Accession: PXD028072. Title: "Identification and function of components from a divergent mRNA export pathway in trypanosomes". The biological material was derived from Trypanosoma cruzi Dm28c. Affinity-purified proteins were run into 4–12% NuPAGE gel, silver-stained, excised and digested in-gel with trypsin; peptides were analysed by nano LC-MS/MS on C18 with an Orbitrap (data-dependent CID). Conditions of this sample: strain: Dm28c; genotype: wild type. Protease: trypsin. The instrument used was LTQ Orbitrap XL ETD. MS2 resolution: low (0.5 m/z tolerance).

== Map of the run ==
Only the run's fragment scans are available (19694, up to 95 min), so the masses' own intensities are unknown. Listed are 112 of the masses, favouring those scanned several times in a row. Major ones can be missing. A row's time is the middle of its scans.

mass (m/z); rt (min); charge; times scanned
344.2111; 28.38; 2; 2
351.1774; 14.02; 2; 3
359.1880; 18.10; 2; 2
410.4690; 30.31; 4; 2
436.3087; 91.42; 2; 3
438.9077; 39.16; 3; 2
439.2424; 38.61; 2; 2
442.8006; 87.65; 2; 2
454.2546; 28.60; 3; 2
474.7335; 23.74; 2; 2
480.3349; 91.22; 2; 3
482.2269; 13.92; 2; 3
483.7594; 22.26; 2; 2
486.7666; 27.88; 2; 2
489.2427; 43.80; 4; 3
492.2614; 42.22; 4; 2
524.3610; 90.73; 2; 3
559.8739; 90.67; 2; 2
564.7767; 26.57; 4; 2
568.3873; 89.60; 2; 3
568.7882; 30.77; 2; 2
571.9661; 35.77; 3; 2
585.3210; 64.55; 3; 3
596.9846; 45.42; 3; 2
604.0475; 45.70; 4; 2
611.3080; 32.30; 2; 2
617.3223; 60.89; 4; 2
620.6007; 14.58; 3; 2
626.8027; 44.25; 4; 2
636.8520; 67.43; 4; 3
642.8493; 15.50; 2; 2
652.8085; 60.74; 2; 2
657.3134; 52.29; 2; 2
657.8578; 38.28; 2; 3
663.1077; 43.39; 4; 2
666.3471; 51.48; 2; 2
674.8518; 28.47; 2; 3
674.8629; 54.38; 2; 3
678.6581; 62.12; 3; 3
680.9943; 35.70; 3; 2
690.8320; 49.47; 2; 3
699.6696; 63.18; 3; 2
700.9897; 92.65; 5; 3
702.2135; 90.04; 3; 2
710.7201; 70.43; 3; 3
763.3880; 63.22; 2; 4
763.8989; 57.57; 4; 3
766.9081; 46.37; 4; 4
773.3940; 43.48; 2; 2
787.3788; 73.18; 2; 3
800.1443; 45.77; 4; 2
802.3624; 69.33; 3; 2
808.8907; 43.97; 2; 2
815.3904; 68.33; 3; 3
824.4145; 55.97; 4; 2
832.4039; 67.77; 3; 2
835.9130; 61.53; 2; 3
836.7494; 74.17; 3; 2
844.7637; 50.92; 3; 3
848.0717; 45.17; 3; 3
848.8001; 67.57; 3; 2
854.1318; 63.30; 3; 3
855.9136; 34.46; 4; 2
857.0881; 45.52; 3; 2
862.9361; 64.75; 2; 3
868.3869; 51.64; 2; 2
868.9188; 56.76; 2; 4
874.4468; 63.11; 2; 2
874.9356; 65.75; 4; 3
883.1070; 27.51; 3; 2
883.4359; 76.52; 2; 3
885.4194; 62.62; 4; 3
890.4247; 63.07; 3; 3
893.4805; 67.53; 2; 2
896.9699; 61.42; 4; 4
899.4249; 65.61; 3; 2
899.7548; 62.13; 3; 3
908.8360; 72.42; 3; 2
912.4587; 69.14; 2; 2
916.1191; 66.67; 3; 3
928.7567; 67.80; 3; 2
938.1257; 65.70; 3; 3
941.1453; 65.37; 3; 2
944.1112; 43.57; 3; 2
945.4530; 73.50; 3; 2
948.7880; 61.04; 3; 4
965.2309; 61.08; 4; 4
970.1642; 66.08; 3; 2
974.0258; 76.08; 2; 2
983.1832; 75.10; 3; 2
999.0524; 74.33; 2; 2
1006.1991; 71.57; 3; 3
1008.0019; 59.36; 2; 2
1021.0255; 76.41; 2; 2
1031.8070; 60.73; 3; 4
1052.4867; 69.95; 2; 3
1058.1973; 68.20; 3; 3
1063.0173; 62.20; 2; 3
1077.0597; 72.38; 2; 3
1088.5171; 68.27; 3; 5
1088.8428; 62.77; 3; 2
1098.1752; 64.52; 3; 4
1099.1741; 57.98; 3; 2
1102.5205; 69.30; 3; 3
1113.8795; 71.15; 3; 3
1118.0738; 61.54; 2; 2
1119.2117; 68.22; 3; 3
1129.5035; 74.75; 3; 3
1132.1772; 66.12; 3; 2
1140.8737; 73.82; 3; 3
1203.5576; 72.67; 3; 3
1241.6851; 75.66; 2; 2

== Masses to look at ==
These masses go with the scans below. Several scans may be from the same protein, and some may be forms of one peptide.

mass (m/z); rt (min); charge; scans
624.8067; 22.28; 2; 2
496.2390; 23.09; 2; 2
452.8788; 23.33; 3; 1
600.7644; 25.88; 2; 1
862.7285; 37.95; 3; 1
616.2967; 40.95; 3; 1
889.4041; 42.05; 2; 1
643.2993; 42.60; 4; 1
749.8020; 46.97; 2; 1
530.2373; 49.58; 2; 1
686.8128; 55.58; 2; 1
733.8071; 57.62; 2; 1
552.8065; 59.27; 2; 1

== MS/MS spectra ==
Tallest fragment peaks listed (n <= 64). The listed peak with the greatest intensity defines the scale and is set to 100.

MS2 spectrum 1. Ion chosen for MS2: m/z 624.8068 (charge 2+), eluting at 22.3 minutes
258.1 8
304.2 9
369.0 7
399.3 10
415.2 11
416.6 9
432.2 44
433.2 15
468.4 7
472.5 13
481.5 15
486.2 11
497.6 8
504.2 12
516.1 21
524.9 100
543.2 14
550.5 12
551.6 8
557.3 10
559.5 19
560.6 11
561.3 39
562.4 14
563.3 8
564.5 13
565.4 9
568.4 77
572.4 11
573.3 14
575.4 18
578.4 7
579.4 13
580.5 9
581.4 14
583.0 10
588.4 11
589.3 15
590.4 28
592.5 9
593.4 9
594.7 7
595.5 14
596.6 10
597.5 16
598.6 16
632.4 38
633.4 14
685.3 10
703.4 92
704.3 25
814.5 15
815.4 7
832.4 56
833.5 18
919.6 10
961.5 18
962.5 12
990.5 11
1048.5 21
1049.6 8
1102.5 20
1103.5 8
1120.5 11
Fragment ions:
432.2	y3 +REK
561.3	y4 +E
632.4	y5 +A
703.4	y6 +A
832.4	y7 +E
961.5	y8 +E
481.5	y8²⁺
1048.5	y9 +S
524.9	y9²⁺
568.4	y10²⁺ +S
1102.5	b10
258.1	y2-H2O
415.2	y3-NH3
685.3	y6-H2O
814.5	y7-H2O
399.3	b4-H2O
589.3	a6
433.2	y3 iso1
562.4	y4 iso1
633.4	y5 iso1
704.3	y6 iso1
833.5	y7 iso1
962.5	y8 iso1
1049.6	y9 iso1
1103.5	b10 iso1
Top candidate: LSSEEAAEREK (0.99)
Protein: Nodulin-like domain-containing protein (C4B63_361g13, A0A2V2UGU7)

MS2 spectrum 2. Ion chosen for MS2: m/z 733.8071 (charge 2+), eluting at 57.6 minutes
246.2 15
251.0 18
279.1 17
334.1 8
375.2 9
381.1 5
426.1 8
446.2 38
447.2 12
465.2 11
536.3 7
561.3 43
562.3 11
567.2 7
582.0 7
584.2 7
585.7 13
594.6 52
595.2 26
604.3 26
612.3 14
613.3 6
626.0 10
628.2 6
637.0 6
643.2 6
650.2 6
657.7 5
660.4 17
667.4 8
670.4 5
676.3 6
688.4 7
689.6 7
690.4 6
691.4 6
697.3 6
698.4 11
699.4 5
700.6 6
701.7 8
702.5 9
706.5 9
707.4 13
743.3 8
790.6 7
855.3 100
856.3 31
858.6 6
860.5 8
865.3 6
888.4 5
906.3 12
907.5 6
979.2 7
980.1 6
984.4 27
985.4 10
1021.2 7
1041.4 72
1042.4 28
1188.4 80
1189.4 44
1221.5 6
Fragment ions:
246.2	y2 +AR
375.2	y3 +E
446.2	y4 +A
561.3	y5 +D
855.3	y7 +MY
984.4	y8 +E
1041.4	y9 +G
1188.4	y10 +F
594.6	y10²⁺
660.4	y11²⁺ +M
279.1	b2 +FM
426.1	b3 +F
612.3	b5 +GE
743.3	b6 +M
906.3	b7 +Y
1021.2	b8 +D
1221.5	b10 +AE
585.7	y10-H2O²⁺
465.2	b4-H2O
888.4	b7-H2O
251.0	a2
584.2	a5
447.2	y4 iso1
562.3	y5 iso1
613.3	b5 iso1
856.3	y7 iso1
907.5	b7 iso1
985.4	y8 iso1
1042.4	y9 iso1
1189.4	y10 iso1
Top candidate: FMFGEMYDAEAR (0.99)
Protein: Nodulin-like domain-containing protein (C4B63_361g13, A0A2V2UGU7)

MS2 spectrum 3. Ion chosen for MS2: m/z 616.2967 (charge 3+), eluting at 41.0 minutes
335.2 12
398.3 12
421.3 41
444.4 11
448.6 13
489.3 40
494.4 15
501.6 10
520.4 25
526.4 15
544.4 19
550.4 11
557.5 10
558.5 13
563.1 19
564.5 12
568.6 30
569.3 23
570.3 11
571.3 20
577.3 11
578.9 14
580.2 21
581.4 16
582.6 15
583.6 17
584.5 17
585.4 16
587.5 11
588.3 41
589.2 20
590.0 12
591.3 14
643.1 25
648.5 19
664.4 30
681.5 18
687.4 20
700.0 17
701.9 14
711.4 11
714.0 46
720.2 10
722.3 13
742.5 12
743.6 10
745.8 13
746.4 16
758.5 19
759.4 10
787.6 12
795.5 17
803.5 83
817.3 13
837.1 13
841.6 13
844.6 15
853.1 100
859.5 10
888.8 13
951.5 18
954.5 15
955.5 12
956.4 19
Fragment ions:
421.3	y3 +FVR
520.4	y4 +V
648.5	y5 +Q
795.5	y6 +M[Oxidation]
681.5	y11²⁺
803.5	y13²⁺ +DE
853.1	y14²⁺ +V
951.5	b9
664.4	b12²⁺ +TM[Oxidation]Q
714.0	b13²⁺ +V
787.6	b14²⁺ +F
837.1	b15²⁺ +V
489.3	y8-H2O²⁺
Top candidate: AAVDEDHNVTM[Oxidation]QVFVR (0.99)
Protein: Putative retrotransposon hot spot (RHS) protein (C4B63_26g141, A0A2V2VFX8)

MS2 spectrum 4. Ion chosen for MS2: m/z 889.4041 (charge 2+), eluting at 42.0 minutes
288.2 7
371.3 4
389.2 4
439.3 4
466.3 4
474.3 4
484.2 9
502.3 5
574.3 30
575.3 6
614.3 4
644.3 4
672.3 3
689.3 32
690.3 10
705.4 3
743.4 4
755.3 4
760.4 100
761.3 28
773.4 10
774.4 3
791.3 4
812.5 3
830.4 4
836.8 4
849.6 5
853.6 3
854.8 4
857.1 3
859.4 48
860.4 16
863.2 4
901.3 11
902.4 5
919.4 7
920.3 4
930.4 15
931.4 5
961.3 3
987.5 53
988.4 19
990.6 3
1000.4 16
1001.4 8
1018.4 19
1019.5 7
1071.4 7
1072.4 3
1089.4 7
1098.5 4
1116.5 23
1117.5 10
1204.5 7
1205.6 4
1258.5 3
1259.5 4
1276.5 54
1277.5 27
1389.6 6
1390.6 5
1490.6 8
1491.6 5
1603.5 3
Fragment ions:
574.3	y5
689.3	y6 +D
760.4	y7 +A
859.4	y8 +V
930.4	y9 +A
987.5	y10 +G
1116.5	y11 +E
1276.5	y12 +C[Carbamidomethyl]
1389.6	y13 +I
389.2	b4
502.3	b5 +I
791.3	b7 +C[Carbamidomethyl]E
919.4	b9 +GA
1018.4	b10 +V
1089.4	b11 +A
1204.5	b12 +D
1490.6	b15 +GND
672.3	y6-NH3
743.4	y7-NH3
1098.5	y11-H2O
1258.5	y12-H2O
1259.5	y12-NH3
371.3	b4-H2O
484.2	b5-H2O
644.3	b6-H2O
773.4	b7-H2O
901.3	b9-H2O
1000.4	b10-H2O
1071.4	b11-H2O
474.3	a5
575.3	y5 iso1
690.3	y6 iso1
761.3	y7 iso1
774.4	b7-H2O iso1
860.4	y8 iso1
902.4	b9-H2O iso1
920.3	b9 iso1
931.4	y9 iso1
988.4	y10 iso1
1001.4	b10-H2O iso1
1019.5	b10 iso1
1072.4	b11-H2O iso1
1117.5	y11 iso1
1205.6	b12 iso1
1277.5	y12 iso1
1390.6	y13 iso1
1491.6	b15 iso1
Top candidate: TGETIC[Carbamidomethyl]EGAVADGNDLR (0.99)
Protein: Nodulin-like domain-containing protein (C4B63_361g13, A0A2V2UGU7)

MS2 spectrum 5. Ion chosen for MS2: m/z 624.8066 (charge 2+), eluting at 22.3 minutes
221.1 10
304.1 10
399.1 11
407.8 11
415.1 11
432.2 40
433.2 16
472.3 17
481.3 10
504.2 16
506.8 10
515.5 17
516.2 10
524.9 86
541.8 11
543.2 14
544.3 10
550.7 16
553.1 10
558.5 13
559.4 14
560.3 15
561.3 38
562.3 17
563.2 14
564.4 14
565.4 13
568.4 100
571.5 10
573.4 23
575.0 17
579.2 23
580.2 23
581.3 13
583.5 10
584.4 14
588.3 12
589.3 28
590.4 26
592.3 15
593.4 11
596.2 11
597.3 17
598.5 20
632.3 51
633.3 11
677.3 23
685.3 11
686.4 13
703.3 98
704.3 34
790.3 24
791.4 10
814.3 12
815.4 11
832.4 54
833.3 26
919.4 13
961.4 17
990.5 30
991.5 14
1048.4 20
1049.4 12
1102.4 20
The same precursor as scan 1 and at about the same time. Recurring here: that scan's y5, y6, y7, y8, y8²⁺, y9, y9²⁺ and y10²⁺.
Fragment ions:
432.2	y3 +REK
561.3	y4 +E
632.3	y5 +A
703.3	y6 +A
832.4	y7 +E
961.4	y8 +E
481.3	y8²⁺
1048.4	y9 +S
524.9	y9²⁺
568.4	y10²⁺ +S
1102.4	b10
415.1	y3-NH3
685.3	y6-H2O
814.3	y7-H2O
399.1	b4-H2O
589.3	a6
562.3	y4 iso1
633.3	y5 iso1
704.3	y6 iso1
833.3	y7 iso1
1049.4	y9 iso1
Top candidate: LSSEEAAEREK (0.99)
Protein: Nodulin-like domain-containing protein (C4B63_361g13, A0A2V2UGU7)

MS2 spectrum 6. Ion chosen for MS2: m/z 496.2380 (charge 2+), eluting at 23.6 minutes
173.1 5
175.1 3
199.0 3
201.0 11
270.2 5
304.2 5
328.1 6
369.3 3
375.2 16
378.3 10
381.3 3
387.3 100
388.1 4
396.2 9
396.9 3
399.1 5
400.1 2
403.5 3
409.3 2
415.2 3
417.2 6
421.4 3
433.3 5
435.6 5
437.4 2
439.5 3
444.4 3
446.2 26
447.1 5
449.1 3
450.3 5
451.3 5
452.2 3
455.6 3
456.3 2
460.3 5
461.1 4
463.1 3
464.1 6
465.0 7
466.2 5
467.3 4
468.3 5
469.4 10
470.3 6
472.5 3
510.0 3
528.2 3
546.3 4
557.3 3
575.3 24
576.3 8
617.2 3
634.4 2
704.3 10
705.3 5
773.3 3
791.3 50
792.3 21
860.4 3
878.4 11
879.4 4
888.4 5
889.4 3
Against scan 5, this peptide measures about 257.14 Da lighter. Moved by the same mass: scan 5's y3 to 175.1 (y1 here), y4 to 304.2 (y2 here), y5 to 375.2 (y3 here), y6 to 446.2 (y4 here), y7 to 575.3 (y5 here).
Fragment ions:
175.1	y1 +R
304.2	y2 +E
375.2	y3 +A
446.2	y4 +A
575.3	y5 +E
704.3	y6 +E
791.3	y7 +S
396.2	y7²⁺
878.4	y8 +S
201.0	b2 +LS
417.2	b4 +SE
546.3	b5 +E
617.2	b6 +A
557.3	y5-H2O
773.3	y7-H2O
387.3	y7-H2O²⁺
860.4	y8-H2O
270.2	b3-H2O
399.1	b4-H2O
528.2	b5-H2O
173.1	a2
447.1	y4 iso1
576.3	y5 iso1
705.3	y6 iso1
792.3	y7 iso1
879.4	y8 iso1
Top candidate: LSSEEAAER (0.99)
Protein: Nodulin-like domain-containing protein (C4B63_361g13, A0A2V2UGU7)

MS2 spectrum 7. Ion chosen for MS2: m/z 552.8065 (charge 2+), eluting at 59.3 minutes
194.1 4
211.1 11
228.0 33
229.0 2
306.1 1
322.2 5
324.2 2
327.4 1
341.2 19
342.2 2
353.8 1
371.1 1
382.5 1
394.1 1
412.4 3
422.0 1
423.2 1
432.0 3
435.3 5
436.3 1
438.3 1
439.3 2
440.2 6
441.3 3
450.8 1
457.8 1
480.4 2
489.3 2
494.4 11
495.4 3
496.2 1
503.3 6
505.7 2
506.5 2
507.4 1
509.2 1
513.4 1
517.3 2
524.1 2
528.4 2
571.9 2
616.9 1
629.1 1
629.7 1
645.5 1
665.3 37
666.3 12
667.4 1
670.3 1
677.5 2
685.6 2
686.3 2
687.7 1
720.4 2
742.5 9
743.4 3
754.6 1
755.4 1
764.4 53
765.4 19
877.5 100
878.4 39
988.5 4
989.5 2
Fragment ions:
322.2	y2 +FR
435.3	y3 +L
665.3	y5 +DD
764.4	y6 +V
877.5	y7 +L
503.3	y8²⁺ +Q
228.0	b2 +VQ
341.2	b3 +L
440.2	b4 +V
988.5	y8-NH3
494.4	y8-H2O²⁺
211.1	b2-NH3
324.2	b3-NH3
412.4	a4
436.3	y3 iso1
666.3	y5 iso1
878.4	y7 iso1
989.5	y8-NH3 iso1
Top candidate: VQLVDDLFR (0.99)
Protein: Nodulin-like domain-containing protein (C4B63_361g13, A0A2V2UGU7)

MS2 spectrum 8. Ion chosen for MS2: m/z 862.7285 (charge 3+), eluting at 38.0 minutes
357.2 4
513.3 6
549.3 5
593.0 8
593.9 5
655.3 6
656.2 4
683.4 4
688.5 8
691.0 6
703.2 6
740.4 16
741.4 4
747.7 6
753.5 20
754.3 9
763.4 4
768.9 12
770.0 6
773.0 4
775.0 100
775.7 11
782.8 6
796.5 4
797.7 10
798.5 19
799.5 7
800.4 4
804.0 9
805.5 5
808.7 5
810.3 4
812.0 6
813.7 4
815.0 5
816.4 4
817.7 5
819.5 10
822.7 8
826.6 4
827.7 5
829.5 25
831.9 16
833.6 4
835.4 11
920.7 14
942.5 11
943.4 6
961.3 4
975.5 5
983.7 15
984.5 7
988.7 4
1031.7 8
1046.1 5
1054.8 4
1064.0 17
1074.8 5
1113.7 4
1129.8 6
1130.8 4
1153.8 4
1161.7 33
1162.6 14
Fragment ions:
683.4	y5
740.4	y6 +G
942.5	y8 +TT
593.0	y11²⁺ +GNA
983.7	y18²⁺
1161.7	y21²⁺ +PVC[Carbamidomethyl]
775.0	y21³⁺
819.5	b7
741.4	y6 iso1
943.4	y8 iso1
Top candidate: YTPVC[Carbamidomethyl]PTHM[Oxidation]EGIGNATTGLEHER (0.90)
Protein: Nodulin-like domain-containing protein (C4B63_361g13, A0A2V2UGU7)

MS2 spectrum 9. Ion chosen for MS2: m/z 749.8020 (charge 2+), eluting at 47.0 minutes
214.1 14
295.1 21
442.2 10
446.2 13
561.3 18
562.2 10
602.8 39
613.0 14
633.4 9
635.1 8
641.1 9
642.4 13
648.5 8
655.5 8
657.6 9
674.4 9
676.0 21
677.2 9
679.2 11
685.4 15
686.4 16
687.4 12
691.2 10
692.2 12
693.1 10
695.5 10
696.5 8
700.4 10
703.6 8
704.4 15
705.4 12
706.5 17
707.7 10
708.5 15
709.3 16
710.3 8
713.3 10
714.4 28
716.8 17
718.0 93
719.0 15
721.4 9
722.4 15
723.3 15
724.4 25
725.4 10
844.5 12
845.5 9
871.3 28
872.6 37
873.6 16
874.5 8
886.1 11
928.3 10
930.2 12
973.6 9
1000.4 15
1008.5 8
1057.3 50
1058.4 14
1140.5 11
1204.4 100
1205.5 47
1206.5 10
Fragment ions:
446.2	y4
561.3	y5 +D
724.4	y6 +Y
871.3	y7 +M[Oxidation]
1000.4	y8 +E
1057.3	y9 +G
1204.4	y10 +F
602.8	y10²⁺
295.1	b2 +FM[Oxidation]
442.2	b3 +F
725.4	y6 iso1
1058.4	y9 iso1
1205.5	y10 iso1
Top candidate: FM[Oxidation]FGEM[Oxidation]YDAEAR (0.99)
Protein: Nodulin-like domain-containing protein (C4B63_361g13, A0A2V2UGU7)

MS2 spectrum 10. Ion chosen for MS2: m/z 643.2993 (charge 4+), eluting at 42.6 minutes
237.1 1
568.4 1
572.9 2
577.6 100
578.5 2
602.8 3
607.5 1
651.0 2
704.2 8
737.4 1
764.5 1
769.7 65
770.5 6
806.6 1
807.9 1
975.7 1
Fragment ions:
704.2	y19³⁺
769.7	y21³⁺ +PV
Top candidate: YTPVC[Carbamidomethyl]PTHMEGIGNATTGLEHER (0.60)
Protein: Nodulin-like domain-containing protein (C4B63_361g13, A0A2V2UGU7), if the peptide is right

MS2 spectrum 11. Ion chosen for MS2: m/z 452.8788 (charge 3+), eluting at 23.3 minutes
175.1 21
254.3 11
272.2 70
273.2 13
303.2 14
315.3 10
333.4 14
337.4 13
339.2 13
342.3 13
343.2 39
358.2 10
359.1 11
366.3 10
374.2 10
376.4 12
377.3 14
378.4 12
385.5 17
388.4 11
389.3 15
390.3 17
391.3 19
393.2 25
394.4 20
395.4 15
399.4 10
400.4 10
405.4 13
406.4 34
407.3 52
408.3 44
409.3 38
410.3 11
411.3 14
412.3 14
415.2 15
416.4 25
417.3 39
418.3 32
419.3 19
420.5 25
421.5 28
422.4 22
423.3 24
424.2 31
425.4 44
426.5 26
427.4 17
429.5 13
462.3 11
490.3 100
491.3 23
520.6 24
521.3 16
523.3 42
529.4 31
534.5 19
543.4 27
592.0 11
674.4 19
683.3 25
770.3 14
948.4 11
Fragment ions:
175.1	y1 +R
272.2	y2 +P
409.3	y3 +H
523.3	y4 +N
683.3	y5 +C[Carbamidomethyl]
342.3	y5²⁺
770.3	y6 +S
343.2	b3 +RGE
490.3	b4 +F
674.4	b6 +PS
948.4	b8 +C[Carbamidomethyl]N
543.4	b9²⁺ +H
315.3	a3
462.3	a4
592.0	b10²⁺ or y10-H2O²⁺
410.3	y3 iso1
491.3	b4 iso1
Top candidate: RGEFPSC[Carbamidomethyl]NHPR (0.99)
Protein: Nodulin-like domain-containing protein (C4B63_361g13, A0A2V2UGU7)

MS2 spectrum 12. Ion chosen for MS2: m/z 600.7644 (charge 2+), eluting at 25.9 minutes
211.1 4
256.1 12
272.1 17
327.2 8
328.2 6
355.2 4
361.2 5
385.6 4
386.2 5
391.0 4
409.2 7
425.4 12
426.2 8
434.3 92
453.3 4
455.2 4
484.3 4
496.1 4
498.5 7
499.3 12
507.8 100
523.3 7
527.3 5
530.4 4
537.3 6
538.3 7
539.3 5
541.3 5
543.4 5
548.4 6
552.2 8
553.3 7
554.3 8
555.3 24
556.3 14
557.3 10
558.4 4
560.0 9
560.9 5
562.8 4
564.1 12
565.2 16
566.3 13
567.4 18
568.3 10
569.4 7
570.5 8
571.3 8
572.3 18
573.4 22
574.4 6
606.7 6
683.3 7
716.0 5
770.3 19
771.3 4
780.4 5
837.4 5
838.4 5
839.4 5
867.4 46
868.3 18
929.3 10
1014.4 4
Against scan 11, the neutral mass is about 156.10 Da lighter. The peaks in common include that scan's y2, y3, y4, y5 and y6.
Fragment ions:
272.1	y2 +PR
409.2	y3 +H
523.3	y4 +N
683.3	y5 +C[Carbamidomethyl]
770.3	y6 +S
867.4	y7 +P
434.3	y7²⁺
1014.4	y8 +F
507.8	y8²⁺
572.3	y9²⁺ +E
929.3	b8
771.3	y6 iso1
868.3	y7 iso1
Top candidate: GEFPSC[Carbamidomethyl]NHPR (0.99)
Protein: Nodulin-like domain-containing protein (C4B63_361g13, A0A2V2UGU7)

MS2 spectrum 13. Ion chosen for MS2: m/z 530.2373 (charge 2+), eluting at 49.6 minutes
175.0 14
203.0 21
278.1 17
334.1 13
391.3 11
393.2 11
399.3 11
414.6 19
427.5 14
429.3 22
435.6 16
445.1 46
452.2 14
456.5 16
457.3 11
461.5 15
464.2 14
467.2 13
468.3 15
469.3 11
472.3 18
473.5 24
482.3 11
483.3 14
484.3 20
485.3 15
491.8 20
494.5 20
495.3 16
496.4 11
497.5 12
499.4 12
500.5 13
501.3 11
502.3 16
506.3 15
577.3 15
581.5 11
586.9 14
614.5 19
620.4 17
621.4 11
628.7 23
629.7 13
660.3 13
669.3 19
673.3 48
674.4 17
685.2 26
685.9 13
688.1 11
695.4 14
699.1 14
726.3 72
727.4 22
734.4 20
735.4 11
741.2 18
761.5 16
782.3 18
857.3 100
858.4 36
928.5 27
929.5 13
Fragment ions:
278.1	y2 +MK
393.2	y3 +D
506.3	y4 +L
669.3	y5 +Y
726.3	y6 +G
857.3	y7 +M
429.3	y7²⁺
928.5	y8 +A
203.0	b2 +MA
334.1	b3 +M
782.3	b7
175.0	a2
727.4	y6 iso1
858.4	y7 iso1
929.5	y8 iso1
Top candidate: MAMGYLDMK (0.99)
Protein: Nodulin-like domain-containing protein (C4B63_361g13, A0A2V2UGU7)

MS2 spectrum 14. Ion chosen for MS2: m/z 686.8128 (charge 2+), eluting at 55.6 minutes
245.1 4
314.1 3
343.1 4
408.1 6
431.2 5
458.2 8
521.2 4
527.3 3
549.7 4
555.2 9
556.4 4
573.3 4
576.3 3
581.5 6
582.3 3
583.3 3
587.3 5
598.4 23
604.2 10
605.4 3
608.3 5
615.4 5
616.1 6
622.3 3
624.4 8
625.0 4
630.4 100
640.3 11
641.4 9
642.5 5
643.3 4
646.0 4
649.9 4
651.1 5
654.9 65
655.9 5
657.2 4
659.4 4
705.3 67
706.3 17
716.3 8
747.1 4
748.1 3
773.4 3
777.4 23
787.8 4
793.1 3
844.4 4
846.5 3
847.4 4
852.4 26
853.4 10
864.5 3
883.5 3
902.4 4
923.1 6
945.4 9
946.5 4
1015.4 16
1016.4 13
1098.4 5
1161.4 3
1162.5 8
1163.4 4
Fragment ions:
608.3	y4
705.3	y5 +P
852.4	y6 +F
1015.4	y7 +Y
1162.5	y8 +M[Oxidation]
630.4	y9²⁺ +P
521.2	b4
431.2	y3-NH3
640.3	a5
706.3	y5 iso1
853.4	y6 iso1
1016.4	y7 iso1
1163.4	y8 iso1
Top candidate: LPM[Oxidation]YFPC[Carbamidomethyl]SWR (0.95)
Protein: Nodulin-like domain-containing protein (C4B63_361g13, A0A2V2UGU7)

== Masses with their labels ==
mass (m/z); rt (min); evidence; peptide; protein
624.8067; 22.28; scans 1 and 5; LSSEEAAEREK; Nodulin-like domain-containing protein (A0A2V2UGU7)
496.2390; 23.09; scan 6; LSSEEAAER; Nodulin-like domain-containing protein (A0A2V2UGU7)
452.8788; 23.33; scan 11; RGEFPSC[Carbamidomethyl]NHPR; Nodulin-like domain-containing protein (A0A2V2UGU7)
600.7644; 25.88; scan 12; GEFPSC[Carbamidomethyl]NHPR; Nodulin-like domain-containing protein (A0A2V2UGU7)
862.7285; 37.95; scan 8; YTPVC[Carbamidomethyl]PTHM[Oxidation]EGIGNATTGLEHER; Nodulin-like domain-containing protein (A0A2V2UGU7)
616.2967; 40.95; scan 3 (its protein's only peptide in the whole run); AAVDEDHNVTM[Oxidation]QVFVR; Putative retrotransposon hot spot (RHS) protein (A0A2V2VFX8) (rests on one peptide)
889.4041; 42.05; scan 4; TGETIC[Carbamidomethyl]EGAVADGNDLR; Nodulin-like domain-containing protein (A0A2V2UGU7)
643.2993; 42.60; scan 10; YTPVC[Carbamidomethyl]PTHMEGIGNATTGLEHER (uncertain); Nodulin-like domain-containing protein (A0A2V2UGU7), if the peptide is right
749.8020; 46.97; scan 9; FM[Oxidation]FGEM[Oxidation]YDAEAR; Nodulin-like domain-containing protein (A0A2V2UGU7)
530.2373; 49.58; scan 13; MAMGYLDMK; Nodulin-like domain-containing protein (A0A2V2UGU7)
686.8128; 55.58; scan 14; LPM[Oxidation]YFPC[Carbamidomethyl]SWR; Nodulin-like domain-containing protein (A0A2V2UGU7)
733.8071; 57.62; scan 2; FMFGEMYDAEAR; Nodulin-like domain-containing protein (A0A2V2UGU7)
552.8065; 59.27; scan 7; VQLVDDLFR; Nodulin-like domain-containing protein (A0A2V2UGU7)

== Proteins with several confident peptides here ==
- Scans 1, 2, 4, 5, 6, 7, 8, 9, 11, 12, 13 and 14: 10 peptides of Nodulin-like domain-containing protein (C4B63_361g13, A0A2V2UGU7). These scans cover residues 2-10, 202-211, 215-225, 298-337, 415-423, 514-525 and 527-537 of its 604 residues. Scan 10 may belong here too.